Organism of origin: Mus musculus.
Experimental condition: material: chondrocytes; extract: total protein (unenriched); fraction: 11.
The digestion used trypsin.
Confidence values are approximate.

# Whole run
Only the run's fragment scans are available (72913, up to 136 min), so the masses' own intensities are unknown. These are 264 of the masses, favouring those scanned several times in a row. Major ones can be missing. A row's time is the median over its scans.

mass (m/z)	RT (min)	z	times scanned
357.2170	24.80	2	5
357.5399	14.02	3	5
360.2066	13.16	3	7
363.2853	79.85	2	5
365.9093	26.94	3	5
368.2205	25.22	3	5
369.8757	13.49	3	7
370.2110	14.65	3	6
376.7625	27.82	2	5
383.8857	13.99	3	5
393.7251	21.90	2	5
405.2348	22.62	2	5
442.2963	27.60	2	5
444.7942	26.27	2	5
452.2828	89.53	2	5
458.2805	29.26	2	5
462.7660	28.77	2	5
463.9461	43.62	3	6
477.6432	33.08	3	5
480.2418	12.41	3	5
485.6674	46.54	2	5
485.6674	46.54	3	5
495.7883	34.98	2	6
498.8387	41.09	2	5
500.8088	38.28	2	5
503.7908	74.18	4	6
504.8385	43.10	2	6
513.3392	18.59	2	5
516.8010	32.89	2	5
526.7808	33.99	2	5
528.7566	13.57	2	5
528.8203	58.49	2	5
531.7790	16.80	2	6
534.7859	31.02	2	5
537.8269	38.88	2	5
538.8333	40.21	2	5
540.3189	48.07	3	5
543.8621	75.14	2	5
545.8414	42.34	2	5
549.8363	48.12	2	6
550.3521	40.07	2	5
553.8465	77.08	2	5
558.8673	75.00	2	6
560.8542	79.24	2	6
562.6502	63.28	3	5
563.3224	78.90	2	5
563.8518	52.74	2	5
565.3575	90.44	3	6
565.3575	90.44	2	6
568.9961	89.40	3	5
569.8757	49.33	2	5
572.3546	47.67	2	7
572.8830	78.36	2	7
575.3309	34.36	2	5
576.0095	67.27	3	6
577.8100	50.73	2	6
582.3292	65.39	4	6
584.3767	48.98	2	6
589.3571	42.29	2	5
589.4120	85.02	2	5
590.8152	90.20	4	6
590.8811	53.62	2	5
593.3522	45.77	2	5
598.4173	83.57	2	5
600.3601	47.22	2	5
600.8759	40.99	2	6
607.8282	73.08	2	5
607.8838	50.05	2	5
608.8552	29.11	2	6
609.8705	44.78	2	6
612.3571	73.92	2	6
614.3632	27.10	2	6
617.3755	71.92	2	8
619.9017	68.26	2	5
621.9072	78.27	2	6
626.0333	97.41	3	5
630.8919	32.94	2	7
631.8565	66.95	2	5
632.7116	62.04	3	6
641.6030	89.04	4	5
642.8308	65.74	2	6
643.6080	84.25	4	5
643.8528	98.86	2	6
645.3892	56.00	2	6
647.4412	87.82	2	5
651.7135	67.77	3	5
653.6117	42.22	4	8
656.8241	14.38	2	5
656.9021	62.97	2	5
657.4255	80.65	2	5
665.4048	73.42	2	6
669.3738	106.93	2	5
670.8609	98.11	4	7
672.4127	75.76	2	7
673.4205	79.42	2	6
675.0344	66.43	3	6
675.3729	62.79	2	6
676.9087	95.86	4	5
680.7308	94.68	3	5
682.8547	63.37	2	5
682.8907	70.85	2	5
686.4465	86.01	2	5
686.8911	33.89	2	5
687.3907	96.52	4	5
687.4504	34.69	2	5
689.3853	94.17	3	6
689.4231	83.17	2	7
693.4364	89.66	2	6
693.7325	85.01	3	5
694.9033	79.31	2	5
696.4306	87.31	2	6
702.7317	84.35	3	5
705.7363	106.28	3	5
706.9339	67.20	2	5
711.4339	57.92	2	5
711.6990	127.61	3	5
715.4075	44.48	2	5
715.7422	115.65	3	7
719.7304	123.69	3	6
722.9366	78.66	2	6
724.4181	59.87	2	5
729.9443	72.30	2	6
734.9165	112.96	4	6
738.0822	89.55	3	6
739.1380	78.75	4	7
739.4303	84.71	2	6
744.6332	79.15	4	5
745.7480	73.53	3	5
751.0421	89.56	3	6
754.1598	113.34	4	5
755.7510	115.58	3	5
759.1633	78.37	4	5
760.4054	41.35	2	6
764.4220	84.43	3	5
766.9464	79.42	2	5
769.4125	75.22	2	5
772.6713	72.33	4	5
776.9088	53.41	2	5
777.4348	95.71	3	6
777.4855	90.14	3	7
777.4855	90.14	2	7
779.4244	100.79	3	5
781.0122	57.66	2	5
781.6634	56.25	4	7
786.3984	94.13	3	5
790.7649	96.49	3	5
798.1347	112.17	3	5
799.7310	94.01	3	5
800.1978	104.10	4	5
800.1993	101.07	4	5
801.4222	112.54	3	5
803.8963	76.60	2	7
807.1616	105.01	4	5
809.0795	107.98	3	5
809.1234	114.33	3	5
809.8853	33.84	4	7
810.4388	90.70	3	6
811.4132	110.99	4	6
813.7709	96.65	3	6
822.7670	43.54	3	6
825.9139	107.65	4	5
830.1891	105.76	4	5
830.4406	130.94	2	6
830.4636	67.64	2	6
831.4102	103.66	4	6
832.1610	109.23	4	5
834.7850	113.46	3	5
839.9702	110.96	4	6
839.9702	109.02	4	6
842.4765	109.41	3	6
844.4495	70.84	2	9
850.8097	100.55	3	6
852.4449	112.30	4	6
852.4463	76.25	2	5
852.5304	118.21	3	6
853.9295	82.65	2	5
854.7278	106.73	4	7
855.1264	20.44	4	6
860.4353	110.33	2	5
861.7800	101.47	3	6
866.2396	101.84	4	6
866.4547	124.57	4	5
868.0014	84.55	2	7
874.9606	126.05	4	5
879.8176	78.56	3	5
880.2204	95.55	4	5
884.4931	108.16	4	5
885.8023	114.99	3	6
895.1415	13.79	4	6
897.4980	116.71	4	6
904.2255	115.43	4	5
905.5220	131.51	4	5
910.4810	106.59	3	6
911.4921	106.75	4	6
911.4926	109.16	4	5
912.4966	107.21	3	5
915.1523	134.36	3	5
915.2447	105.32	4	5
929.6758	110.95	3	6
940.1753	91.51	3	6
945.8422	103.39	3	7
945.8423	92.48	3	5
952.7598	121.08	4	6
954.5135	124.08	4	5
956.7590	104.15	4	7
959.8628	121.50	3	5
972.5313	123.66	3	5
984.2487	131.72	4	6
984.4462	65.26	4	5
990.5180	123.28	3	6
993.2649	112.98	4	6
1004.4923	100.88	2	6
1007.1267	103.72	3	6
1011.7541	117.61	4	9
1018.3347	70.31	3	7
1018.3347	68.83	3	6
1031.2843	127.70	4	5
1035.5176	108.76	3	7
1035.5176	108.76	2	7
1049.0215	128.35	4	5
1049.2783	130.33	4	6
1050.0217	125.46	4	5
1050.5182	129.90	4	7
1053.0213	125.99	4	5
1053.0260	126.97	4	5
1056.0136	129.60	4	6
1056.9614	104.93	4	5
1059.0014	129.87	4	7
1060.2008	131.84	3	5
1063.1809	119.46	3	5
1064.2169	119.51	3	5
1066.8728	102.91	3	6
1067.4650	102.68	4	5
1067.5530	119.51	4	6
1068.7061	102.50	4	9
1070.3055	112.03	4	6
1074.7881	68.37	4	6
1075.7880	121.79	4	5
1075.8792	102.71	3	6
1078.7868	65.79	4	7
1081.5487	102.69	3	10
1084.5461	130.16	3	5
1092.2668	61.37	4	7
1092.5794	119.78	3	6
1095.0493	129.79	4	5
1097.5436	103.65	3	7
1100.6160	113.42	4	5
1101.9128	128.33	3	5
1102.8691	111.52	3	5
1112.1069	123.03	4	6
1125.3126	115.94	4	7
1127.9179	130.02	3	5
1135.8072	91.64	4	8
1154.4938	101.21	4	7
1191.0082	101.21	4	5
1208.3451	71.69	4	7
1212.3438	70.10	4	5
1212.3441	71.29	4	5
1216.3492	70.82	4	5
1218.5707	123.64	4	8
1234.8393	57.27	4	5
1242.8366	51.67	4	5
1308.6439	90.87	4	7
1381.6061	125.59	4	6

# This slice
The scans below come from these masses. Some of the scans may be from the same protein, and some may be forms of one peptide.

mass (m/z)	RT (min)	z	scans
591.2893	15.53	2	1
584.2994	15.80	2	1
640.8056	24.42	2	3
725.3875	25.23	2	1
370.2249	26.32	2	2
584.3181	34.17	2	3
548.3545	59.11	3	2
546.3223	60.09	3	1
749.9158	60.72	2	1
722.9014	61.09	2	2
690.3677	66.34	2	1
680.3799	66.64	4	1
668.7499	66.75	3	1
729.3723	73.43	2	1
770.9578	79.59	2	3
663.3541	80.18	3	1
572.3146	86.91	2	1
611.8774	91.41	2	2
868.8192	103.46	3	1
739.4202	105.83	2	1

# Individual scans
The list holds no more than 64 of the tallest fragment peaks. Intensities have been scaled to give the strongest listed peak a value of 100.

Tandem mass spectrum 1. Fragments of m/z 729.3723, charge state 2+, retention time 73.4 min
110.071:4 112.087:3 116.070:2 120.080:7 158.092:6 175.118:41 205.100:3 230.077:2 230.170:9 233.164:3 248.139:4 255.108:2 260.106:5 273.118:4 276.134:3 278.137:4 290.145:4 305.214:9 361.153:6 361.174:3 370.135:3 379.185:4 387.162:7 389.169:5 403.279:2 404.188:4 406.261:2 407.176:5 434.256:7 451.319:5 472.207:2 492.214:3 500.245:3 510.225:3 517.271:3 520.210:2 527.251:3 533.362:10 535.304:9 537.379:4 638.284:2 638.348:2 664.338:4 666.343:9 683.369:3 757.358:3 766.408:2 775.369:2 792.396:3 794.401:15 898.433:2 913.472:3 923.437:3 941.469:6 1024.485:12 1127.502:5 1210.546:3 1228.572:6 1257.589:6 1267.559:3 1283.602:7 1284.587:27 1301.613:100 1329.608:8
ID: (tmtpro)-ETMQFLNDR
Assignment confidence: 99%
Next best: -
Fragment matches:
110.071 4 ?
112.087 3 Imm-R-NH3
116.070 2 ?
120.080 7 Imm-F
158.092 6 y1-NH3
175.118 41 y1
205.100 3 ?
230.077 2 ?
230.170 9 ?
233.164 3 ?
248.139 4 ?
255.108 2 ?
260.106 5 ?
273.118 4 y2-NH3
276.134 3 ?
278.137 4 ?
290.145 4 y2
305.214 9 cleaved tag
361.153 6 int. TMQ
361.174 3 ?
370.135 3 ?
379.185 4 ?
387.162 7 y3-NH3
389.169 5 ?
403.279 2 ?
404.188 4 y3
406.261 2 a1
407.176 5 int. MQF
434.256 7 b1
451.319 5 ?
472.207 2 ?
492.214 3 ?
500.245 3 y4-NH3
510.225 3 ?
517.271 3 y4
520.210 2 ?
527.251 3 ?
533.362 10 ?
535.304 9 b2
537.379 4 ?
638.284 2 ?
638.348 2 a3
664.338 4 y5
666.343 9 b3
683.369 3 ?
757.358 3 ?
766.408 2 a4
775.369 2 y6-NH3
792.396 3 y6
794.401 15 b4
898.433 2 ?
913.472 3 a5
923.437 3 y7
941.469 6 b5
1024.485 12 y8
1127.502 5 ?
1210.546 3 ?
1228.572 6 ?
1257.589 6 ?
1267.559 3 ?
1283.602 7 ?
1284.587 27 ?
1301.613 100 ?
1329.608 8 ?

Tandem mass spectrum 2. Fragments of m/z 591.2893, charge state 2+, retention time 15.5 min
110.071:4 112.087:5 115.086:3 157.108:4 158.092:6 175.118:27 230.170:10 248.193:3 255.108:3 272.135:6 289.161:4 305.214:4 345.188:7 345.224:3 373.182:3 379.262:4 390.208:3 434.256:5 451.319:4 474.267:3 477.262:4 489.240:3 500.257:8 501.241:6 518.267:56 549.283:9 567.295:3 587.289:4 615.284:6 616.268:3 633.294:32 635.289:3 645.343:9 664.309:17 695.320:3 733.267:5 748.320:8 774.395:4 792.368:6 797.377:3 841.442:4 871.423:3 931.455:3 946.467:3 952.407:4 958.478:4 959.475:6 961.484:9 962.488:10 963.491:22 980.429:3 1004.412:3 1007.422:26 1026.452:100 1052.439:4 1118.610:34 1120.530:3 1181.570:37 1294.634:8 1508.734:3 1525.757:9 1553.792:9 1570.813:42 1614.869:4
ID: (tmtpro)-EDN(deam)QTNR
Assignment confidence: 99%
Next best: -
Protein: Guanine nucleotide-binding protein G(s) subunit alpha isoforms XLas (Gnas, Q6R0H7)
Fragment matches:
110.071 4 ?
112.087 5 Imm-R-NH3
115.086 3 ?
157.108 4 y1-H2O
158.092 6 y1-NH3
175.118 27 y1
230.170 10 ?
248.193 3 ?
255.108 3 ?
272.135 6 y2-NH3
289.161 4 y2
305.214 4 cleaved tag
345.188 7 ?
345.224 3 ?
373.182 3 y3-NH3
379.262 4 ?
390.208 3 y3
434.256 5 b1
451.319 4 ?
474.267 3 ?
477.262 4 ?
489.240 3 ?
500.257 8 y4-H2O
501.241 6 y4-NH3
518.267 56 y4
549.283 9 b2
567.295 3 ?
587.289 4 ?
615.284 6 y5-H2O
616.268 3 y5-NH3
633.294 32 y5
635.289 3 ?
645.343 9 ?
664.309 17 b3
695.320 3 ?
733.267 5 ?
748.320 8 y6
774.395 4 ?
792.368 6 b4
797.377 3 ?
841.442 4 ?
871.423 3 ?
931.455 3 ?
946.467 3 ?
952.407 4 ?
958.478 4 ?
959.475 6 ?
961.484 9 ?
962.488 10 ?
963.491 22 ?
980.429 3 ?
1004.412 3 ?
1007.422 26 ?
1026.452 100 ?
1052.439 4 ?
1118.610 34 ?
1120.530 3 ?
1181.570 37 parent
1294.634 8 ?
1508.734 3 ?
1525.757 9 ?
1553.792 9 ?
1570.813 42 ?
1614.869 4 ?

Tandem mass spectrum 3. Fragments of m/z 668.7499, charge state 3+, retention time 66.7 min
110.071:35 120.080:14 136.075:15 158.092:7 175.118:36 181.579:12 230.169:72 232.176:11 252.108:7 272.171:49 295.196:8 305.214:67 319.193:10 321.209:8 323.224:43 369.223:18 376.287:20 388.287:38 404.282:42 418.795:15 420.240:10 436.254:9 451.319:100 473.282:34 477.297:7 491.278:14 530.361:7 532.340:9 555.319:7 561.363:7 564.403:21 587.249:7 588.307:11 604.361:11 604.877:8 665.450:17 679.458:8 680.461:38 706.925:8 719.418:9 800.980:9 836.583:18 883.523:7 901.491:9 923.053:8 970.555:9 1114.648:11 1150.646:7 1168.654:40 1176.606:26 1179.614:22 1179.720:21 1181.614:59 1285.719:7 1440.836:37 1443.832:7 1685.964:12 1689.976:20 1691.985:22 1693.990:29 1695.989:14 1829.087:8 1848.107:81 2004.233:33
ID: (tmtpro)-VK(tmtpro)PTSSMTIK(tmtpro)
Assignment confidence: 99%
Next best: -
Protein: Tumor susceptibility gene 101 protein (Tsg101, Q61187)
Fragment matches:
110.071 35 ?
120.080 14 ?
136.075 15 ?
158.092 7 ?
175.118 36 ?
181.579 12 ?
230.169 72 ?
232.176 11 ?
252.108 7 ?
272.171 49 ?
295.196 8 ?
305.214 67 cleaved tag
319.193 10 ?
321.209 8 ?
323.224 43 ?
369.223 18 ?
376.287 20 a1
388.287 38 ?
404.282 42 b1
418.795 15 b2++
420.240 10 ?
436.254 9 ?
451.319 100 y1
473.282 34 ?
477.297 7 ?
491.278 14 ?
530.361 7 ?
532.340 9 ?
555.319 7 ?
561.363 7 b5++
564.403 21 y2
587.249 7 ?
588.307 11 ?
604.361 11 ?
604.877 8 b6++
665.450 17 y3
679.458 8 ?
680.461 38 ?
706.925 8 ?
719.418 9 ?
800.980 9 y9++
836.583 18 b2
883.523 7 y5
901.491 9 ?
923.053 8 ?
970.555 9 y6
1114.648 11 ?
1150.646 7 y8-H2O
1168.654 40 y8
1176.606 26 ?
1179.614 22 ?
1179.720 21 ?
1181.614 59 ?
1285.719 7 ?
1440.836 37 b8
1443.832 7 ?
1685.964 12 ?
1689.976 20 ?
1691.985 22 ?
1693.990 29 ?
1695.989 14 ?
1829.087 8 ?
1848.107 81 ?
2004.233 33 parent

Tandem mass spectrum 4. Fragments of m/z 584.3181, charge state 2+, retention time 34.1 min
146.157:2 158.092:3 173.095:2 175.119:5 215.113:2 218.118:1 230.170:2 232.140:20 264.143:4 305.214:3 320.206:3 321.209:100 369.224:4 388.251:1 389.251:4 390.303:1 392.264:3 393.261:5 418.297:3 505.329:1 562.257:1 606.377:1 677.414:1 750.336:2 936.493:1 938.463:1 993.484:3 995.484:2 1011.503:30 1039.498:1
ID: (tmtpro)-ISTASGDGR
Assignment confidence: 99%
Next best: -
Protein: Guanine nucleotide-binding protein G(s) subunit alpha isoforms XLas (Gnas, Q6R0H7)
Fragment matches:
146.157 2 ?
158.092 3 y1-NH3
173.095 2 ?
175.119 5 y1
215.113 2 y2-NH3
218.118 1 ?
230.170 2 ?
232.140 20 y2
264.143 4 ?
305.214 3 cleaved tag
320.206 3 ?
321.209 100 ?
369.224 4 ?
388.251 1 ?
389.251 4 ?
390.303 1 a1
392.264 3 ?
393.261 5 ?
418.297 3 b1
505.329 1 b2
562.257 1 y6
606.377 1 b3
677.414 1 b4
750.336 2 y8
936.493 1 b7
938.463 1 ?
993.484 3 ?
995.484 2 ?
1011.503 30 ?
1039.498 1 ?

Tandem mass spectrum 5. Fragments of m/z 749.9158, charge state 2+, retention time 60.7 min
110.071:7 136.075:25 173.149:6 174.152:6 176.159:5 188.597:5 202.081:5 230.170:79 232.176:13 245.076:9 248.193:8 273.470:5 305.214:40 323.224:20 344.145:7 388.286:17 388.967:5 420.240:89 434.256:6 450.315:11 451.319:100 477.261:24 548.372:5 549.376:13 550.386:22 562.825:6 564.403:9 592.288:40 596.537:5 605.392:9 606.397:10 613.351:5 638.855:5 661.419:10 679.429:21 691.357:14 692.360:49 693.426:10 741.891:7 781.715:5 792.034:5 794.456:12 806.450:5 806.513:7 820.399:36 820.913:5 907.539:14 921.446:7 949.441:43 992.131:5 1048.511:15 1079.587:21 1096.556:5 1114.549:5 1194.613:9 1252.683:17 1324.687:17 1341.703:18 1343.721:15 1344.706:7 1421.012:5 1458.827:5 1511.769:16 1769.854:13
ID: (tmtpro)-N(deam)GDLDEVK(tmtpro)
Assignment confidence: 99%
Next best: -
Protein: Myotrophin (Mtpn, P62774)
Fragment matches:
110.071 7 ?
136.075 25 ?
173.149 6 ?
174.152 6 ?
176.159 5 ?
188.597 5 ?
202.081 5 ?
230.170 79 ?
232.176 13 ?
245.076 9 int. DE
248.193 8 ?
273.470 5 ?
305.214 40 cleaved tag
323.224 20 ?
344.145 7 int. DLD
388.286 17 ?
388.967 5 ?
420.240 89 b1
434.256 6 ?
450.315 11 ?
451.319 100 y1
477.261 24 b2
548.372 5 ?
549.376 13 ?
550.386 22 y2
562.825 6 ?
564.403 9 ?
592.288 40 b3
596.537 5 ?
605.392 9 ?
606.397 10 ?
613.351 5 ?
638.855 5 ?
661.419 10 y3-H2O
679.429 21 y3
691.357 14 ?
692.360 49 ?
693.426 10 ?
741.891 7 ?
781.715 5 ?
792.034 5 ?
794.456 12 y4
806.450 5 ?
806.513 7 ?
820.399 36 b5
820.913 5 ?
907.539 14 y5
921.446 7 a6
949.441 43 b6
992.131 5 ?
1048.511 15 b7
1079.587 21 y7
1096.556 5 ?
1114.549 5 ?
1194.613 9 ?
1252.683 17 ?
1324.687 17 ?
1341.703 18 ?
1343.721 15 ?
1344.706 7 ?
1421.012 5 ?
1458.827 5 ?
1511.769 16 ?
1769.854 13 ?

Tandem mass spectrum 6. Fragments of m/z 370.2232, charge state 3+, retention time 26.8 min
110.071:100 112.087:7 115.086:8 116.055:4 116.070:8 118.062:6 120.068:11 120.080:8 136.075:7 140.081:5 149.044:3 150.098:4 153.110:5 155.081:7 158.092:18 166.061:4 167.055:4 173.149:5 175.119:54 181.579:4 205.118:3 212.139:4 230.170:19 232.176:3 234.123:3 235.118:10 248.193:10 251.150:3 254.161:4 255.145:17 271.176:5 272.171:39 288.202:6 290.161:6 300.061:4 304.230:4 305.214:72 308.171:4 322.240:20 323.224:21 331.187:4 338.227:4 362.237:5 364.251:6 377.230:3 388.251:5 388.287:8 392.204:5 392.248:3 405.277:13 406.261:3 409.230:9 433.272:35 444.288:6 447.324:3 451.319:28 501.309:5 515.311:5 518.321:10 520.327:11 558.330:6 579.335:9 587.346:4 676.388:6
ID: (tmtpro)-QPGIHPR
Assignment confidence: 99%
Next best: -
Protein: Histone RNA hairpin-binding protein (Slbp, P97440)
Fragment matches:
110.071 100 Imm-H
112.087 7 Imm-R-NH3
115.086 8 ?
116.055 4 ?
116.070 8 ?
118.062 6 ?
120.068 11 ?
120.080 8 ?
136.075 7 ?
140.081 5 ?
149.044 3 ?
150.098 4 ?
153.110 5 ?
155.081 7 int. PG
158.092 18 y1-NH3
166.061 4 ?
167.055 4 ?
173.149 5 ?
175.119 54 y1
181.579 4 ?
205.118 3 y3++
212.139 4 ?
230.170 19 ?
232.176 3 ?
234.123 3 ?
235.118 10 int. HP
248.193 10 ?
251.150 3 int. IH
254.161 4 y2-H2O
255.145 17 y2-NH3
271.176 5 ?
272.171 39 y2
288.202 6 ?
290.161 6 ?
300.061 4 ?
304.230 4 ?
305.214 72 cleaved tag
308.171 4 int. GIH
322.240 20 ?
323.224 21 ?
331.187 4 ?
338.227 4 ?
362.237 5 ?
364.251 6 ?
377.230 3 ?
388.251 5 ?
388.287 8 ?
392.204 5 y3-NH3
392.248 3 ?
405.277 13 a1
406.261 3 ?
409.230 9 y3
433.272 35 b1
444.288 6 ?
447.324 3 ?
451.319 28 ?
501.309 5 ?
515.311 5 ?
518.321 10 ?
520.327 11 ?
558.330 6 ?
579.335 9 y5
587.346 4 b3
676.388 6 y6

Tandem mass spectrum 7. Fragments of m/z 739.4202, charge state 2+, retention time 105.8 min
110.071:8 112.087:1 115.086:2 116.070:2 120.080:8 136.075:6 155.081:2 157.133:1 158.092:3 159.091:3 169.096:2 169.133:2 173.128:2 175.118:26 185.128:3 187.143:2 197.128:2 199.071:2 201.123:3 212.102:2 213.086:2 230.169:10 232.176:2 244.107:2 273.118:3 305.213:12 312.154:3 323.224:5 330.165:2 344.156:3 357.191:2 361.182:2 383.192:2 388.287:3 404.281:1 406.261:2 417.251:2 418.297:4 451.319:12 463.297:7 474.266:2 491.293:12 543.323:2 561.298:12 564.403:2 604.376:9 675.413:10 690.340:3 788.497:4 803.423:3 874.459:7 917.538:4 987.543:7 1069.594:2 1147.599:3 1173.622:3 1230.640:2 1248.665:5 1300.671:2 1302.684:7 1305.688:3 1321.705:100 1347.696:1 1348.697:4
ID: (tmtpro)-WIAIESLADR
Assignment confidence: 99%
Next best: -
Protein: Tyrosine-protein kinase Mer (Mertk, Q60805) (or a close relative)
Fragment matches:
110.071 8 ?
112.087 1 Imm-R-NH3
115.086 2 ?
116.070 2 ?
120.080 8 ?
136.075 6 ?
155.081 2 ?
157.133 1 ?
158.092 3 y1-NH3
159.091 3 Imm-W
169.096 2 ?
169.133 2 ?
173.128 2 ?
175.118 26 y1
185.128 3 ?
187.143 2 ?
197.128 2 ?
199.071 2 ?
201.123 3 ?
212.102 2 ?
213.086 2 ?
230.169 10 ?
232.176 2 ?
244.107 2 ?
273.118 3 y2-NH3
305.213 12 cleaved tag
312.154 3 int. IES-H2O
323.224 5 ?
330.165 2 int. IES
344.156 3 y3-NH3
357.191 2 ?
361.182 2 y3
383.192 2 ?
388.287 3 ?
404.281 1 ?
406.261 2 ?
417.251 2 ?
418.297 4 ?
451.319 12 ?
463.297 7 a1
474.266 2 y4
491.293 12 b1
543.323 2 ?
561.298 12 y5
564.403 2 ?
604.376 9 b2
675.413 10 b3
690.340 3 y6
788.497 4 b4
803.423 3 y7
874.459 7 y8
917.538 4 b5
987.543 7 y9
1069.594 2 ?
1147.599 3 ?
1173.622 3 ?
1230.640 2 ?
1248.665 5 ?
1300.671 2 ?
1302.684 7 ?
1305.688 3 ?
1321.705 100 ?
1347.696 1 ?
1348.697 4 ?

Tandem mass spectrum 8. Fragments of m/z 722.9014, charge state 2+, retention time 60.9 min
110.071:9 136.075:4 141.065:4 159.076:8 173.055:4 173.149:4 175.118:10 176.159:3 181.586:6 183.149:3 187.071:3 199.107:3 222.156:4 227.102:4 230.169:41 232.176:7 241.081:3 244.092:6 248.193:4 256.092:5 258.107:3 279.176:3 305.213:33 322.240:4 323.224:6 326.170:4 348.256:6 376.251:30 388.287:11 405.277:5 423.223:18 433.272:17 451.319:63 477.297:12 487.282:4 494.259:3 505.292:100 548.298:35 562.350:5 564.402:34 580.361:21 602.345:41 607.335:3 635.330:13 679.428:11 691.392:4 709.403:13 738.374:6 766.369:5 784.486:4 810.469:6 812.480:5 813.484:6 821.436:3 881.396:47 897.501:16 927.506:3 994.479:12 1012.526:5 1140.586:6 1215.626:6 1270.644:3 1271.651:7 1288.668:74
ID: (tmtpro)-QDSMDLK(tmtpro)
Assignment confidence: 99%
Next best: -
Protein: Glutamine--fructose-6-phosphate aminotransferase [isomerizing] 2 (Gfpt2, Q9Z2Z9)
Fragment matches:
110.071 9 ?
136.075 4 ?
141.065 4 ?
159.076 8 ?
173.055 4 ?
173.149 4 ?
175.118 10 ?
176.159 3 ?
181.586 6 ?
183.149 3 ?
187.071 3 ?
199.107 3 ?
222.156 4 ?
227.102 4 ?
230.169 41 ?
232.176 7 ?
241.081 3 ?
244.092 6 ?
248.193 4 ?
256.092 5 ?
258.107 3 ?
279.176 3 ?
305.213 33 cleaved tag
322.240 4 ?
323.224 6 ?
326.170 4 ?
348.256 6 ?
376.251 30 ?
388.287 11 ?
405.277 5 a1
423.223 18 ?
433.272 17 b1
451.319 63 y1
477.297 12 ?
487.282 4 ?
494.259 3 ?
505.292 100 ?
548.298 35 b2
562.350 5 ?
564.402 34 y2
580.361 21 ?
602.345 41 ?
607.335 3 a3
635.330 13 b3
679.428 11 y3
691.392 4 ?
709.403 13 ?
738.374 6 a4
766.369 5 b4
784.486 4 ?
810.469 6 y4
812.480 5 ?
813.484 6 ?
821.436 3 ?
881.396 47 b5
897.501 16 y5
927.506 3 ?
994.479 12 b6
1012.526 5 y6
1140.586 6 ?
1215.626 6 ?
1270.644 3 ?
1271.651 7 ?
1288.668 74 ?

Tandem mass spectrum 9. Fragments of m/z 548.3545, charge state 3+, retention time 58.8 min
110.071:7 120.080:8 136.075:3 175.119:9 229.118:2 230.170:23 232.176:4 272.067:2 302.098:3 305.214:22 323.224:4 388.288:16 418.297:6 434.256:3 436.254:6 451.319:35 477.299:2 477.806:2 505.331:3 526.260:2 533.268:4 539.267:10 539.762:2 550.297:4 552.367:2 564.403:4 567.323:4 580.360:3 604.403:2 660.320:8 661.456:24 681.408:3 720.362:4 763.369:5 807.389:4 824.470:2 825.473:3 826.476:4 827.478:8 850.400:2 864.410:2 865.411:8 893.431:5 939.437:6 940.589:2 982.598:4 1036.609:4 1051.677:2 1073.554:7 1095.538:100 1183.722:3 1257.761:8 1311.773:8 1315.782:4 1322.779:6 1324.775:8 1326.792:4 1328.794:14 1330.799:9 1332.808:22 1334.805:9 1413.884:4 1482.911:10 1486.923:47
ID: unknown

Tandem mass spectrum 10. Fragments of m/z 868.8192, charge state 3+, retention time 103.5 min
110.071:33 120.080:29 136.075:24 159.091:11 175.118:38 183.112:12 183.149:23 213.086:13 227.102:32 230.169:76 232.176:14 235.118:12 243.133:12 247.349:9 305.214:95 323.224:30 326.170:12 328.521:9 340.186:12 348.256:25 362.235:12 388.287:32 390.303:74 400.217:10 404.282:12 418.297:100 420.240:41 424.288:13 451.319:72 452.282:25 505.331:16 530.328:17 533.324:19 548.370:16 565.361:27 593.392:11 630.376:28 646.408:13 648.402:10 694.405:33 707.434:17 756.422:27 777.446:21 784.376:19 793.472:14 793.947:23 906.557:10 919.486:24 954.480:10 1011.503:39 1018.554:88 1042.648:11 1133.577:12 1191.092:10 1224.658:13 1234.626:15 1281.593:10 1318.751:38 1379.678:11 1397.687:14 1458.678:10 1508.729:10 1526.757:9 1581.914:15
ID: (tmtpro)-DIIK(tmtpro)EYTDVYPEIIER
Assignment confidence: 99%
Next best: -
Protein: Melanoma-associated antigen D1 (Maged2, Q9ER67)
Fragment matches:
110.071 33 ?
120.080 29 ?
136.075 24 Imm-Y
159.091 11 ?
175.118 38 y1
183.112 12 ?
183.149 23 ?
213.086 13 ?
227.102 32 ?
230.169 76 ?
232.176 14 ?
235.118 12 ?
243.133 12 ?
247.349 9 ?
305.214 95 cleaved tag
323.224 30 ?
326.170 12 ?
328.521 9 ?
340.186 12 int. PEI
348.256 25 ?
362.235 12 ?
388.287 32 ?
390.303 74 ?
400.217 10 y3-NH3
404.282 12 ?
418.297 100 ?
420.240 41 b1
424.288 13 ?
451.319 72 ?
452.282 25 ?
505.331 16 a2
530.328 17 y4
533.324 19 b2
548.370 16 ?
565.361 27 ?
593.392 11 ?
630.376 28 ?
646.408 13 b3
648.402 10 ?
694.405 33 ?
707.434 17 ?
756.422 27 y6
777.446 21 ?
784.376 19 ?
793.472 14 ?
793.947 23 b8++
906.557 10 ?
919.486 24 y7
954.480 10 ?
1011.503 39 ?
1018.554 88 y8
1042.648 11 ?
1133.577 12 y9
1191.092 10 ?
1224.658 13 ?
1234.626 15 y10
1281.593 10 ?
1318.751 38 ?
1379.678 11 y11-H2O
1397.687 14 y11
1458.678 10 ?
1508.729 10 y12-H2O
1526.757 9 ?
1581.914 15 ?

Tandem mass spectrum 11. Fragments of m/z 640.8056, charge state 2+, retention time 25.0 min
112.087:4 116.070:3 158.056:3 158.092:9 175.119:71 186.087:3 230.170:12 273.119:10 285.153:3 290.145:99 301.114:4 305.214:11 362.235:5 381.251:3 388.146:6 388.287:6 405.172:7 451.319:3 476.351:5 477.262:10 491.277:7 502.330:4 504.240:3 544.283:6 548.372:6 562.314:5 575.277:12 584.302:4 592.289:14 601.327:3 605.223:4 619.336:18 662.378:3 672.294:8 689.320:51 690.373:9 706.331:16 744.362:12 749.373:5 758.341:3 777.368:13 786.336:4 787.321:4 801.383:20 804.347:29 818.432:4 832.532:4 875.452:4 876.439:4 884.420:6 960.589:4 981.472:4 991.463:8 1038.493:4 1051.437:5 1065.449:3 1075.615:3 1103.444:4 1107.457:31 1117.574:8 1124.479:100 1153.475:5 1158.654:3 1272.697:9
ID: (tmtpro)-GDN(deam)NAVDDR
Assignment confidence: 99%
Next best: -
Protein: Signal peptidase complex catalytic subunit SEC11A (Sec11a, Q9R0P6)
Fragment matches:
112.087 4 Imm-R-NH3
116.070 3 ?
158.056 3 ?
158.092 9 y1-NH3
175.119 71 y1
186.087 3 int. NA
230.170 12 ?
273.119 10 y2-NH3
285.153 3 int. NAV
290.145 99 y2
301.114 4 int. N(deam)NA
305.214 11 cleaved tag
362.235 5 b1
381.251 3 ?
388.146 6 y3-NH3
388.287 6 ?
405.172 7 y3
451.319 3 ?
476.351 5 ?
477.262 10 b2
491.277 7 ?
502.330 4 ?
504.240 3 y4
544.283 6 ?
548.372 6 ?
562.314 5 ?
575.277 12 y5
584.302 4 ?
592.289 14 b3
601.327 3 ?
605.223 4 ?
619.336 18 ?
662.378 3 ?
672.294 8 y6-NH3
689.320 51 y6
690.373 9 ?
706.331 16 b4
744.362 12 ?
749.373 5 a5
758.341 3 ?
777.368 13 b5
786.336 4 y7-H2O
787.321 4 y7-NH3
801.383 20 ?
804.347 29 y7
818.432 4 ?
832.532 4 ?
875.452 4 ?
876.439 4 b6
884.420 6 ?
960.589 4 ?
981.472 4 ?
991.463 8 b7
1038.493 4 ?
1051.437 5 ?
1065.449 3 ?
1075.615 3 ?
1103.444 4 ?
1107.457 31 ?
1117.574 8 ?
1124.479 100 ?
1153.475 5 ?
1158.654 3 ?
1272.697 9 ?

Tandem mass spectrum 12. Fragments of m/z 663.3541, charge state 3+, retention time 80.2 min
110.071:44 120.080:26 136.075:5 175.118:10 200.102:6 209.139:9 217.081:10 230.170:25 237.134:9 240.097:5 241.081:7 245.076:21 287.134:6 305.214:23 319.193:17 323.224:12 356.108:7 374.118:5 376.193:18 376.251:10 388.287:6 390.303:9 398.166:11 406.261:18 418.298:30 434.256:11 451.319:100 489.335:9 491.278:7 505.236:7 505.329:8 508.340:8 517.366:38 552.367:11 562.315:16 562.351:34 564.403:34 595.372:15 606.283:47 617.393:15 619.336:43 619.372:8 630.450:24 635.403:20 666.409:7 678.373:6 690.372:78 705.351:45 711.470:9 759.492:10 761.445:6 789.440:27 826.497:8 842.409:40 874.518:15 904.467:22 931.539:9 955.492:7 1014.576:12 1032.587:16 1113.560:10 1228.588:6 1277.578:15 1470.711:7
ID: (tmtpro)-EGAGAVDEEDFIK(tmtpro)
Assignment confidence: 99%
Next best: -
Protein: CLIP-associating protein 1 (Clasp1, Q80TV8)
Fragment matches:
110.071 44 ?
120.080 26 Imm-F
136.075 5 ?
175.118 10 ?
200.102 6 int. AGA
209.139 9 ?
217.081 10 ?
230.170 25 ?
237.134 9 ?
240.097 5 ?
241.081 7 ?
245.076 21 ?
287.134 6 ?
305.214 23 cleaved tag
319.193 17 ?
323.224 12 ?
356.108 7 int. DEE-H2O
374.118 5 int. DEE
376.193 18 ?
376.251 10 ?
388.287 6 ?
390.303 9 ?
398.166 11 ?
406.261 18 a1
418.298 30 ?
434.256 11 b1
451.319 100 y1
489.335 9 ?
491.278 7 b2
505.236 7 ?
505.329 8 ?
508.340 8 ?
517.366 38 ?
552.367 11 ?
562.315 16 b3
562.351 34 ?
564.403 34 y2
595.372 15 ?
606.283 47 ?
617.393 15 ?
619.336 43 b4
619.372 8 ?
630.450 24 ?
635.403 20 ?
666.409 7 ?
678.373 6 ?
690.372 78 b5
705.351 45 ?
711.470 9 y3
759.492 10 ?
761.445 6 a6
789.440 27 b6
826.497 8 y4
842.409 40 ?
874.518 15 ?
904.467 22 b7
931.539 9 ?
955.492 7 ?
1014.576 12 ?
1032.587 16 ?
1113.560 10 ?
1228.588 6 ?
1277.578 15 b10
1470.711 7 ?

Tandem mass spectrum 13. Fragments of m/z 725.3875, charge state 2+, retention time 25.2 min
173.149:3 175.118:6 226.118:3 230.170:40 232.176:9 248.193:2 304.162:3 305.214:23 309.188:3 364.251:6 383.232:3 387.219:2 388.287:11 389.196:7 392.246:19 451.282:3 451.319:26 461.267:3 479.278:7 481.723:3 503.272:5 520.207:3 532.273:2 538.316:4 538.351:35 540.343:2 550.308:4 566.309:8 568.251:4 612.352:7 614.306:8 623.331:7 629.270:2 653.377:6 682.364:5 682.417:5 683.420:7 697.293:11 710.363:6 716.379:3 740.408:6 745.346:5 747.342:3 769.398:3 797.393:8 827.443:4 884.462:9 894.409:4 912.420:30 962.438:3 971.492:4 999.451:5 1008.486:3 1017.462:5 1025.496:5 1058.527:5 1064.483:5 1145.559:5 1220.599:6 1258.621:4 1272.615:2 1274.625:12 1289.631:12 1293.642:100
ID: (tmtpro)-SSSGSSDSK(tmtpro)
Assignment confidence: 99%
Next best: -
Protein: Histone RNA hairpin-binding protein (Slbp, P97440)
Fragment matches:
173.149 3 ?
175.118 6 ?
226.118 3 ?
230.170 40 ?
232.176 9 ?
248.193 2 ?
304.162 3 ?
305.214 23 cleaved tag
309.188 3 ?
364.251 6 a1
383.232 3 ?
387.219 2 ?
388.287 11 ?
389.196 7 ?
392.246 19 b1
451.282 3 a2
451.319 26 y1
461.267 3 b2-H2O
479.278 7 b2
481.723 3 ?
503.272 5 ?
520.207 3 ?
532.273 2 ?
538.316 4 a3
538.351 35 y2
540.343 2 ?
550.308 4 ?
566.309 8 b3
568.251 4 ?
612.352 7 ?
614.306 8 ?
623.331 7 b4
629.270 2 ?
653.377 6 y3
682.364 5 a5
682.417 5 ?
683.420 7 ?
697.293 11 ?
710.363 6 b5
716.379 3 parent-H2O++
740.408 6 y4
745.346 5 ?
747.342 3 ?
769.398 3 a6
797.393 8 b6
827.443 4 y5
884.462 9 y6
894.409 4 b7-H2O
912.420 30 b7
962.438 3 ?
971.492 4 y7
999.451 5 b8
1008.486 3 ?
1017.462 5 ?
1025.496 5 ?
1058.527 5 y8
1064.483 5 ?
1145.559 5 ?
1220.599 6 ?
1258.621 4 ?
1272.615 2 ?
1274.625 12 ?
1289.631 12 ?
1293.642 100 ?

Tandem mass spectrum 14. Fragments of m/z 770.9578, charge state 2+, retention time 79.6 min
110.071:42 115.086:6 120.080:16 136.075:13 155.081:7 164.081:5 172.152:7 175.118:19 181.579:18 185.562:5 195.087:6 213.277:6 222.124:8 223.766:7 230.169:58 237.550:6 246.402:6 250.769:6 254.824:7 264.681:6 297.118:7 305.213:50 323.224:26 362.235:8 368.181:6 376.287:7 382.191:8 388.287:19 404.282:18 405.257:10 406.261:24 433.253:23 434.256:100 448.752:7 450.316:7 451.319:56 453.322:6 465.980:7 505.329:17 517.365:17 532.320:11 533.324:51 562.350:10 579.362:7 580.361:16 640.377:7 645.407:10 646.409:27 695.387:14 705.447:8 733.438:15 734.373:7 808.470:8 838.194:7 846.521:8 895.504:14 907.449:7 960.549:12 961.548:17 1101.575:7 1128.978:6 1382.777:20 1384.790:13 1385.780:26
ID: (tmtpro)-EVLSLDEK(tmtpro)
Assignment confidence: 99%
Next best: -
Protein: Glutamine--fructose-6-phosphate aminotransferase [isomerizing] 2 (Gfpt2, Q9Z2Z9)
Fragment matches:
110.071 42 ?
115.086 6 ?
120.080 16 ?
136.075 13 ?
155.081 7 ?
164.081 5 ?
172.152 7 ?
175.118 19 ?
181.579 18 ?
185.562 5 ?
195.087 6 ?
213.277 6 ?
222.124 8 ?
223.766 7 ?
230.169 58 ?
237.550 6 ?
246.402 6 ?
250.769 6 ?
254.824 7 ?
264.681 6 ?
297.118 7 ?
305.213 50 cleaved tag
323.224 26 ?
362.235 8 ?
368.181 6 ?
376.287 7 ?
382.191 8 ?
388.287 19 ?
404.282 18 ?
405.257 10 ?
406.261 24 a1
433.253 23 ?
434.256 100 b1
448.752 7 ?
450.316 7 ?
451.319 56 y1
453.322 6 ?
465.980 7 ?
505.329 17 a2
517.365 17 ?
532.320 11 ?
533.324 51 b2
562.350 10 y2-H2O
579.362 7 ?
580.361 16 y2
640.377 7 ?
645.407 10 ?
646.409 27 b3
695.387 14 y3
705.447 8 a4
733.438 15 b4
734.373 7 ?
808.470 8 y4
838.194 7 ?
846.521 8 b5
895.504 14 y5
907.449 7 ?
960.549 12 ?
961.548 17 b6
1101.575 7 ?
1128.978 6 ?
1382.777 20 ?
1384.790 13 ?
1385.780 26 ?

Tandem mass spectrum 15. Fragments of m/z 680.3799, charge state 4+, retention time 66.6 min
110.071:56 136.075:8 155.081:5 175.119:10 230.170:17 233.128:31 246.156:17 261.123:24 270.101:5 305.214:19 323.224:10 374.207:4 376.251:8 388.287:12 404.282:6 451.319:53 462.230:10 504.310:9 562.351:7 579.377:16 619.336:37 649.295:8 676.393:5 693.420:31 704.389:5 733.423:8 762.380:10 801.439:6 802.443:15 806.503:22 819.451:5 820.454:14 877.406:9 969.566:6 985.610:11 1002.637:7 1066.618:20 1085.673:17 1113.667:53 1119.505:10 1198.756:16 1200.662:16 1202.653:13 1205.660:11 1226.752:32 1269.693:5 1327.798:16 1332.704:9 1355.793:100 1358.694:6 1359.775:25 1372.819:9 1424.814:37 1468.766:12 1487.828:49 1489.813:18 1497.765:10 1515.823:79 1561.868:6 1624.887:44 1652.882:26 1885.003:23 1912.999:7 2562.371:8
ID: (tmtpro)-VRPITNQIEC(cam)HPYLNQK(tmtpro)
Assignment confidence: 99%
Next best: -
Protein: 1,5-anhydro-D-fructose reductase (Akr1e2, Q9DCT1)
Fragment matches:
110.071 56 Imm-H
136.075 8 Imm-Y
155.081 5 ?
175.119 10 ?
230.170 17 ?
233.128 31 int. PY-CO
246.156 17 ?
261.123 24 int. PY
270.101 5 ?
305.214 19 cleaved tag
323.224 10 ?
374.207 4 int. PYL
376.251 8 ?
388.287 12 ?
404.282 6 b1
451.319 53 y1
462.230 10 ?
504.310 9 ?
562.351 7 y2-NH3
579.377 16 y2
619.336 37 ?
649.295 8 ?
676.393 5 y3-NH3
693.420 31 y3
704.389 5 ?
733.423 8 ?
762.380 10 ?
801.439 6 ?
802.443 15 ?
806.503 22 y4
819.451 5 ?
820.454 14 ?
877.406 9 ?
969.566 6 y5
985.610 11 b6
1002.637 7 ?
1066.618 20 y6
1085.673 17 a7
1113.667 53 b7
1119.505 10 ?
1198.756 16 a8
1200.662 16 ?
1202.653 13 ?
1205.660 11 ?
1226.752 32 b8
1269.693 5 ?
1327.798 16 a9
1332.704 9 ?
1355.793 100 b9
1358.694 6 ?
1359.775 25 ?
1372.819 9 ?
1424.814 37 ?
1468.766 12 ?
1487.828 49 a10
1489.813 18 ?
1497.765 10 ?
1515.823 79 b10
1561.868 6 ?
1624.887 44 a11
1652.882 26 b11
1885.003 23 a13
1912.999 7 b13
2562.371 8 ?

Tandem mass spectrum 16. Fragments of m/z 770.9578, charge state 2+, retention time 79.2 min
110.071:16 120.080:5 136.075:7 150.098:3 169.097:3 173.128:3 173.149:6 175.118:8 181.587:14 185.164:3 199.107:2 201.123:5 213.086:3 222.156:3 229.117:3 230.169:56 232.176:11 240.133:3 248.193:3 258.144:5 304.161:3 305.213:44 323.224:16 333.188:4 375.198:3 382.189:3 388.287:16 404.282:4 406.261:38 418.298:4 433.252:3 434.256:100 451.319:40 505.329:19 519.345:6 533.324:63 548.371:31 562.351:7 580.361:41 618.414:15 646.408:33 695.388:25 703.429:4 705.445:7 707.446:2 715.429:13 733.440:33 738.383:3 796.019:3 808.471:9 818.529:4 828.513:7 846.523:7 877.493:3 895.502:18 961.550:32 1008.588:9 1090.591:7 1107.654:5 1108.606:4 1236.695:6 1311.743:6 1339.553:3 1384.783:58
Same precursor as scan 14 and at about the same time. Shared peaks include scan 14's b4, b5, b6, y1, y2, y3, y4 and y5.
ID: (tmtpro)-EVLSLDEK(tmtpro)
Assignment confidence: 99%
Next best: -
Protein: Glutamine--fructose-6-phosphate aminotransferase [isomerizing] 2 (Gfpt2, Q9Z2Z9)
Fragment matches:
110.071 16 ?
120.080 5 ?
136.075 7 ?
150.098 3 ?
169.097 3 ?
173.128 3 int. LS-CO
173.149 6 ?
175.118 8 ?
181.587 14 ?
185.164 3 ?
199.107 2 ?
201.123 5 int. LS
213.086 3 ?
222.156 3 ?
229.117 3 int. LD
230.169 56 ?
232.176 11 ?
240.133 3 ?
248.193 3 ?
258.144 5 ?
304.161 3 ?
305.213 44 cleaved tag
323.224 16 ?
333.188 4 ?
375.198 3 ?
382.189 3 ?
388.287 16 ?
404.282 4 ?
406.261 38 a1
418.298 4 ?
433.252 3 ?
434.256 100 b1
451.319 40 y1
505.329 19 a2
519.345 6 ?
533.324 63 b2
548.371 31 ?
562.351 7 y2-H2O
580.361 41 y2
618.414 15 a3
646.408 33 b3
695.388 25 y3
703.429 4 ?
705.445 7 a4
707.446 2 ?
715.429 13 b4-H2O
733.440 33 b4
738.383 3 ?
796.019 3 ?
808.471 9 y4
818.529 4 a5
828.513 7 b5-H2O
846.523 7 b5
877.493 3 y5-H2O
895.502 18 y5
961.550 32 b6
1008.588 9 y6
1090.591 7 b7
1107.654 5 y7
1108.606 4 ?
1236.695 6 ?
1311.743 6 ?
1339.553 3 ?
1384.783 58 ?

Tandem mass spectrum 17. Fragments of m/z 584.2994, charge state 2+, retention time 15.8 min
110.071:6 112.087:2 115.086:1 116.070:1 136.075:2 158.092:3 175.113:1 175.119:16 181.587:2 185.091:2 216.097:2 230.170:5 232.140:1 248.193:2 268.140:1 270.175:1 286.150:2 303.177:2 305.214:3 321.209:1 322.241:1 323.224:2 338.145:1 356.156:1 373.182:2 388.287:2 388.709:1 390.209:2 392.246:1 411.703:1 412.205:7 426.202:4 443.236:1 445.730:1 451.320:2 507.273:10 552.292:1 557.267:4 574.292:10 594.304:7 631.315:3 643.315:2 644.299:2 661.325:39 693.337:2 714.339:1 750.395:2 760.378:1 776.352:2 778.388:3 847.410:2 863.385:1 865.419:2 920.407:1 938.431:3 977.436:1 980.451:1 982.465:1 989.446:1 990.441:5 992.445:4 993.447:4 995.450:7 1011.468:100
ID: (tmtpro)-SDSPSSQR
Assignment confidence: 99%
Next best: -
Protein: Sodium/hydrogen exchanger 1 (Slc9a1, Q61165) (or a close relative)
Fragment matches:
110.071 6 ?
112.087 2 Imm-R-NH3
115.086 1 ?
116.070 1 ?
136.075 2 ?
158.092 3 y1-NH3
175.113 1 ?
175.119 16 y1
181.587 2 ?
185.091 2 ?
216.097 2 ?
230.170 5 ?
232.140 1 ?
248.193 2 ?
268.140 1 ?
270.175 1 ?
286.150 2 y2-NH3
303.177 2 y2
305.214 3 cleaved tag
321.209 1 ?
322.241 1 ?
323.224 2 ?
338.145 1 ?
356.156 1 ?
373.182 2 y3-NH3
388.287 2 ?
388.709 1 ?
390.209 2 y3
392.246 1 b1
411.703 1 ?
412.205 7 ?
426.202 4 ?
443.236 1 ?
445.730 1 ?
451.320 2 ?
507.273 10 b2
552.292 1 ?
557.267 4 y5-NH3
574.292 10 y5
594.304 7 b3
631.315 3 ?
643.315 2 y6-H2O
644.299 2 y6-NH3
661.325 39 y6
693.337 2 ?
714.339 1 ?
750.395 2 a5
760.378 1 b5-H2O
776.352 2 y7
778.388 3 b5
847.410 2 b6-H2O
863.385 1 ?
865.419 2 b6
920.407 1 ?
938.431 3 ?
977.436 1 ?
980.451 1 ?
982.465 1 ?
989.446 1 ?
990.441 5 ?
992.445 4 ?
993.447 4 ?
995.450 7 ?
1011.468 100 ?

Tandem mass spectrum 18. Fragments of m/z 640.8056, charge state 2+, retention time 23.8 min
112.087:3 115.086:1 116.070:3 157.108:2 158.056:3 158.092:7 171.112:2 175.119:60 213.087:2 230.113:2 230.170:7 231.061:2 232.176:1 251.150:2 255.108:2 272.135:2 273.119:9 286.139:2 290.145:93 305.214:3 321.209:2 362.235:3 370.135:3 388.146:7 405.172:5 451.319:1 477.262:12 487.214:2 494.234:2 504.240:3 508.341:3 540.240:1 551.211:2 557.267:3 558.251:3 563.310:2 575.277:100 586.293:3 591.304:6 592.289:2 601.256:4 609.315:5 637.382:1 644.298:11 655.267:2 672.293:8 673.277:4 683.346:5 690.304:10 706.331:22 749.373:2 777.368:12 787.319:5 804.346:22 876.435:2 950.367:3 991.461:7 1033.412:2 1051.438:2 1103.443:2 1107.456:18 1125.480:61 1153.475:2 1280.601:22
The same precursor as scan 11. A modification may sit on another residue here, which would move the fragments between the two sites. Shared peaks include that scan's b6, b7, y1, y2, y3, y4, y5 and y7.
ID: (tmtpro)-GDNN(deam)AVDDR
Assignment confidence: 99%
Next best: -
Protein: Signal peptidase complex catalytic subunit SEC11A (Sec11a, Q9R0P6)
Fragment matches:
112.087 3 Imm-R-NH3
115.086 1 ?
116.070 3 ?
157.108 2 y1-H2O
158.056 3 ?
158.092 7 y1-NH3
171.112 2 int. AV
175.119 60 y1
213.087 2 ?
230.113 2 ?
230.170 7 ?
231.061 2 int. DD
232.176 1 ?
251.150 2 ?
255.108 2 ?
272.135 2 y2-H2O
273.119 9 y2-NH3
286.139 2 int. N(deam)AV
290.145 93 y2
305.214 3 cleaved tag
321.209 2 ?
362.235 3 b1
370.135 3 ?
388.146 7 y3-NH3
405.172 5 y3
451.319 1 ?
477.262 12 b2
487.214 2 y4-NH3
494.234 2 ?
504.240 3 y4
508.341 3 ?
540.240 1 ?
551.211 2 ?
557.267 3 y5-H2O
558.251 3 y5-NH3
563.310 2 a3
575.277 100 y5
586.293 3 ?
591.304 6 b3
592.289 2 ?
601.256 4 ?
609.315 5 ?
637.382 1 ?
644.298 11 ?
655.267 2 ?
672.293 8 y6-H2O
673.277 4 y6-NH3
683.346 5 ?
690.304 10 y6
706.331 22 b4
749.373 2 a5
777.368 12 b5
787.319 5 y7-NH3
804.346 22 y7
876.435 2 b6
950.367 3 ?
991.461 7 b7
1033.412 2 ?
1051.438 2 ?
1103.443 2 ?
1107.456 18 ?
1125.480 61 ?
1153.475 2 ?
1280.601 22 parent

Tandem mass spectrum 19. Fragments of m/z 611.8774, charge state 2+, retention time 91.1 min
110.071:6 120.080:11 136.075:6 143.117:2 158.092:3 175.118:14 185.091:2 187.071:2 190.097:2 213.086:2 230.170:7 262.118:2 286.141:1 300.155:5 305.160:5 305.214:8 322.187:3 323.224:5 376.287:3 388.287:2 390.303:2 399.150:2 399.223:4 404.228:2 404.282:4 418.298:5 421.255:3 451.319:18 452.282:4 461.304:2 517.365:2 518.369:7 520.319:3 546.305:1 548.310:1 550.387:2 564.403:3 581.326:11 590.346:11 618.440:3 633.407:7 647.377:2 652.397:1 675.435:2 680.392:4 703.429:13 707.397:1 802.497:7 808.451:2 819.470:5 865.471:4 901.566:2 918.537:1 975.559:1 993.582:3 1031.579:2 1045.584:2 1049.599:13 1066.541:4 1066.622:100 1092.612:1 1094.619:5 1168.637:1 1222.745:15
ID: (tmtpro)-VGEIVVFR
Assignment confidence: 99%
Next best: -
Protein: Signal peptidase complex catalytic subunit SEC11A (Sec11a, Q9R0P6)
Fragment matches:
110.071 6 ?
120.080 11 Imm-F
136.075 6 ?
143.117 2 ?
158.092 3 y1-NH3
175.118 14 y1
185.091 2 ?
187.071 2 ?
190.097 2 ?
213.086 2 ?
230.170 7 ?
262.118 2 ?
286.141 1 ?
300.155 5 int. GEI
305.160 5 y2-NH3
305.214 8 cleaved tag
322.187 3 y2
323.224 5 ?
376.287 3 a1
388.287 2 ?
390.303 2 ?
399.150 2 ?
399.223 4 int. GEIV
404.228 2 y3-NH3
404.282 4 b1
418.298 5 ?
421.255 3 y3
451.319 18 ?
452.282 4 ?
461.304 2 b2
517.365 2 ?
518.369 7 ?
520.319 3 y4
546.305 1 ?
548.310 1 ?
550.387 2 ?
564.403 3 ?
581.326 11 ?
590.346 11 b3
618.440 3 ?
633.407 7 y5
647.377 2 ?
652.397 1 ?
675.435 2 a4
680.392 4 ?
703.429 13 b4
707.397 1 ?
802.497 7 b5
808.451 2 ?
819.470 5 y7
865.471 4 ?
901.566 2 b6
918.537 1 ?
975.559 1 ?
993.582 3 ?
1031.579 2 ?
1045.584 2 ?
1049.599 13 ?
1066.541 4 ?
1066.622 100 ?
1092.612 1 ?
1094.619 5 ?
1168.637 1 ?
1222.745 15 parent

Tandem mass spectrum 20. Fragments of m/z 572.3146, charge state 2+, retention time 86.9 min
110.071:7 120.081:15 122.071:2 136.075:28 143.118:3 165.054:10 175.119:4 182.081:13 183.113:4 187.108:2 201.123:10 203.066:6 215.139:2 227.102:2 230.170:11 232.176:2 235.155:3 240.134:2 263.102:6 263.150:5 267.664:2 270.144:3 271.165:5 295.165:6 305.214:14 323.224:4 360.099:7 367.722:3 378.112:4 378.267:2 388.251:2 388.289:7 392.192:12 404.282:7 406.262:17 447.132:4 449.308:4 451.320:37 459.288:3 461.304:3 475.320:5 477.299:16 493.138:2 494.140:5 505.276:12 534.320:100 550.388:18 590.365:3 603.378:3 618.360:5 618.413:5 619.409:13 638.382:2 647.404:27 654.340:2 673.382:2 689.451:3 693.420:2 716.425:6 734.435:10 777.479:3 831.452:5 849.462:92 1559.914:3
ID: (tmtpro)-TAGLSDLY
Assignment confidence: 99%
Next best: -
Protein: Tumor susceptibility gene 101 protein (Tsg101, Q61187)
Fragment matches:
110.071 7 ?
120.081 15 ?
122.071 2 ?
136.075 28 Imm-Y
143.118 3 ?
165.054 10 ?
175.119 4 ?
182.081 13 y1
183.113 4 int. LS-H2O
187.108 2 ?
201.123 10 int. LS
203.066 6 int. SD
215.139 2 ?
227.102 2 ?
230.170 11 ?
232.176 2 ?
235.155 3 ?
240.134 2 ?
263.102 6 ?
263.150 5 ?
267.664 2 ?
270.144 3 ?
271.165 5 ?
295.165 6 y2
305.214 14 cleaved tag
323.224 4 ?
360.099 7 ?
367.722 3 ?
378.112 4 ?
378.267 2 a1
388.251 2 ?
388.289 7 ?
392.192 12 ?
404.282 7 ?
406.262 17 b1
447.132 4 ?
449.308 4 a2
451.320 37 ?
459.288 3 b2-H2O
461.304 3 ?
475.320 5 ?
477.299 16 b2
493.138 2 ?
494.140 5 ?
505.276 12 ?
534.320 100 b3
550.388 18 ?
590.365 3 ?
603.378 3 ?
618.360 5 ?
618.413 5 ?
619.409 13 a4
638.382 2 ?
647.404 27 b4
654.340 2 ?
673.382 2 ?
689.451 3 ?
693.420 2 ?
716.425 6 b5-H2O
734.435 10 b5
777.479 3 ?
831.452 5 b6-H2O
849.462 92 b6
1559.914 3 ?

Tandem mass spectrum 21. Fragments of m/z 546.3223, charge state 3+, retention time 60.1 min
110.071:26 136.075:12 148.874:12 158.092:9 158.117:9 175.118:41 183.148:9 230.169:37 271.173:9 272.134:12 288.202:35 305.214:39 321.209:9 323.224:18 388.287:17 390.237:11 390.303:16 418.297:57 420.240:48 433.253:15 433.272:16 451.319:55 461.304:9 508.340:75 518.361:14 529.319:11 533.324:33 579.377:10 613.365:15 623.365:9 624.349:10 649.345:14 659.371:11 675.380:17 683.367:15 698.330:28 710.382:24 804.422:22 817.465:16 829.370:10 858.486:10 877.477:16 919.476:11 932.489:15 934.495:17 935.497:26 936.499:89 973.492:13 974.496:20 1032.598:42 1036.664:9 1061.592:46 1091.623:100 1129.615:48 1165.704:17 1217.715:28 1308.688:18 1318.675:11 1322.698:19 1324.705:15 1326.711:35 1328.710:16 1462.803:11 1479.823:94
ID: (tmtpro)-DIPLDRN(deam)GK(tmtpro)
Assignment confidence: 99%
Next best: -
Protein: 1,5-anhydro-D-fructose reductase (Akr1e2, Q9DCT1)
Fragment matches:
110.071 26 ?
136.075 12 ?
148.874 12 ?
158.092 9 ?
158.117 9 ?
175.118 41 ?
183.148 9 ?
230.169 37 ?
271.173 9 ?
272.134 12 ?
288.202 35 ?
305.214 39 cleaved tag
321.209 9 ?
323.224 18 ?
388.287 17 ?
390.237 11 y4++
390.303 16 ?
418.297 57 ?
420.240 48 b1
433.253 15 ?
433.272 16 ?
451.319 55 y1
461.304 9 ?
508.340 75 y2
518.361 14 ?
529.319 11 ?
533.324 33 b2
579.377 10 ?
613.365 15 ?
623.365 9 y3
624.349 10 ?
649.345 14 ?
659.371 11 ?
675.380 17 ?
683.367 15 ?
698.330 28 ?
710.382 24 ?
804.422 22 ?
817.465 16 ?
829.370 10 ?
858.486 10 b5
877.477 16 ?
919.476 11 ?
932.489 15 ?
934.495 17 ?
935.497 26 ?
936.499 89 ?
973.492 13 ?
974.496 20 ?
1032.598 42 ?
1036.664 9 ?
1061.592 46 ?
1091.623 100 ?
1129.615 48 b7
1165.704 17 ?
1217.715 28 y8
1308.688 18 ?
1318.675 11 ?
1322.698 19 ?
1324.705 15 ?
1326.711 35 ?
1328.710 16 ?
1462.803 11 ?
1479.823 94 ?

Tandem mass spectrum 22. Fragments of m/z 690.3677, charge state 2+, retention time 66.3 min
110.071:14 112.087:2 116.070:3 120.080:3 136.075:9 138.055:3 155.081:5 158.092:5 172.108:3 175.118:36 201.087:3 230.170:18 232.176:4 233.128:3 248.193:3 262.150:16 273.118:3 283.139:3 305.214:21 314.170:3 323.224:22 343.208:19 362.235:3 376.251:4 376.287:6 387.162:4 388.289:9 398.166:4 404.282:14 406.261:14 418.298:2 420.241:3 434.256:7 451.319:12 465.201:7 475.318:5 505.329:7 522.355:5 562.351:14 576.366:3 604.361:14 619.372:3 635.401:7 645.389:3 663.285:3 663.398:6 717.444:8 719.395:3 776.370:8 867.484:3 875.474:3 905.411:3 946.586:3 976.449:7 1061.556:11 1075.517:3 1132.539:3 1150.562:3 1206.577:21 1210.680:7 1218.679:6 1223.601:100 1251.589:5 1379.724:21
ID: (tmtpro)-VAEIMQNDR
Assignment confidence: 99%
Next best: -
Protein: Protein phosphatase 1L (Ppm1l, Q8BHN0)
Fragment matches:
110.071 14 ?
112.087 2 Imm-R-NH3
116.070 3 ?
120.080 3 ?
136.075 9 ?
138.055 3 ?
155.081 5 ?
158.092 5 y1-NH3
172.108 3 ?
175.118 36 y1
201.087 3 ?
230.170 18 ?
232.176 4 ?
233.128 3 ?
248.193 3 ?
262.150 16 ?
273.118 3 y2-NH3
283.139 3 ?
305.214 21 cleaved tag
314.170 3 int. AEI
323.224 22 ?
343.208 19 ?
362.235 3 ?
376.251 4 ?
376.287 6 a1
387.162 4 y3-NH3
388.289 9 ?
398.166 4 ?
404.282 14 b1
406.261 14 ?
418.298 2 ?
420.241 3 ?
434.256 7 ?
451.319 12 ?
465.201 7 ?
475.318 5 b2
505.329 7 ?
522.355 5 ?
562.351 14 ?
576.366 3 a3
604.361 14 b3
619.372 3 ?
635.401 7 ?
645.389 3 ?
663.285 3 y5
663.398 6 ?
717.444 8 b4
719.395 3 ?
776.370 8 y6
867.484 3 ?
875.474 3 ?
905.411 3 y7
946.586 3 ?
976.449 7 y8
1061.556 11 ?
1075.517 3 ?
1132.539 3 ?
1150.562 3 ?
1206.577 21 ?
1210.680 7 ?
1218.679 6 ?
1223.601 100 ?
1251.589 5 ?
1379.724 21 parent

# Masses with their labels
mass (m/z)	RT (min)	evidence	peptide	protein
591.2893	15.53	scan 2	(tmtpro)-EDN(deam)QTNR	Gnas
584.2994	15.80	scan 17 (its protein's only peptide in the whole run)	(tmtpro)-SDSPSSQR	Slc9a1 (or a close relative) (rests on one peptide)
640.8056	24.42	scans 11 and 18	(tmtpro)-GDN(deam)NAVDDR	Sec11a
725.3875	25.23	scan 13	(tmtpro)-SSSGSSDSK(tmtpro)	Slbp
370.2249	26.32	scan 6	(tmtpro)-QPGIHPR	Slbp
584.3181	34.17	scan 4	(tmtpro)-ISTASGDGR	Gnas
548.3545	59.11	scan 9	unknown	-
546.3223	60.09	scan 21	(tmtpro)-DIPLDRN(deam)GK(tmtpro)	Akr1e2
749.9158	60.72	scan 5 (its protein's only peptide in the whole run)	(tmtpro)-N(deam)GDLDEVK(tmtpro)	Mtpn (rests on one peptide)
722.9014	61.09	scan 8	(tmtpro)-QDSMDLK(tmtpro)	Gfpt2
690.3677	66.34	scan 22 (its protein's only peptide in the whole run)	(tmtpro)-VAEIMQNDR	Ppm1l (rests on one peptide)
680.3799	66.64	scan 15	(tmtpro)-VRPITNQIEC(cam)HPYLNQK(tmtpro)	Akr1e2
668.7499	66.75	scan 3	(tmtpro)-VK(tmtpro)PTSSMTIK(tmtpro)	Tsg101
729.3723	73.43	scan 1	(tmtpro)-ETMQFLNDR	-
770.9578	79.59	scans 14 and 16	(tmtpro)-EVLSLDEK(tmtpro)	Gfpt2
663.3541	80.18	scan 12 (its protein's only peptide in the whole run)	(tmtpro)-EGAGAVDEEDFIK(tmtpro)	Clasp1 (rests on one peptide)
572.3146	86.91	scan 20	(tmtpro)-TAGLSDLY	Tsg101
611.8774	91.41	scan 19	(tmtpro)-VGEIVVFR	Sec11a
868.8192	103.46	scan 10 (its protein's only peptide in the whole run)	(tmtpro)-DIIK(tmtpro)EYTDVYPEIIER	Maged2 (rests on one peptide)
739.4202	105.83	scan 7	(tmtpro)-WIAIESLADR	Mertk (or a close relative)

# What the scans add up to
- Scans 2 and 4: 2 peptides of Guanine nucleotide-binding protein G(s) subunit alpha isoforms XLas (Gnas, Q6R0H7). These scans cover residues 998-1004 and 1087-1095 of its 1133 residues.
- Scans 3 and 20: 2 peptides of Tumor susceptibility gene 101 protein (Tsg101, Q61187). These scans cover residues 89-98 and 384-391 of its 391 residues.
- Scans 6 and 13: 2 peptides of Histone RNA hairpin-binding protein (Slbp, P97440). These scans cover residues 110-118 and 164-170 of its 275 residues.
- Scans 8, 14 and 16: 2 peptides of Glutamine--fructose-6-phosphate aminotransferase [isomerizing] 2 (Gfpt2, Q9Z2Z9). These scans cover residues 73-79 and 520-527 of its 682 residues.
- Scans 11, 18 and 19: 2 peptides of Signal peptidase complex catalytic subunit SEC11A (Sec11a, Q9R0P6). These scans cover residues 79-86 and 115-123 of its 179 residues.
- Scans 15 and 21: 2 peptides of 1,5-anhydro-D-fructose reductase (Akr1e2, Q9DCT1). These scans cover residues 113-121 and 169-185 of its 301 residues.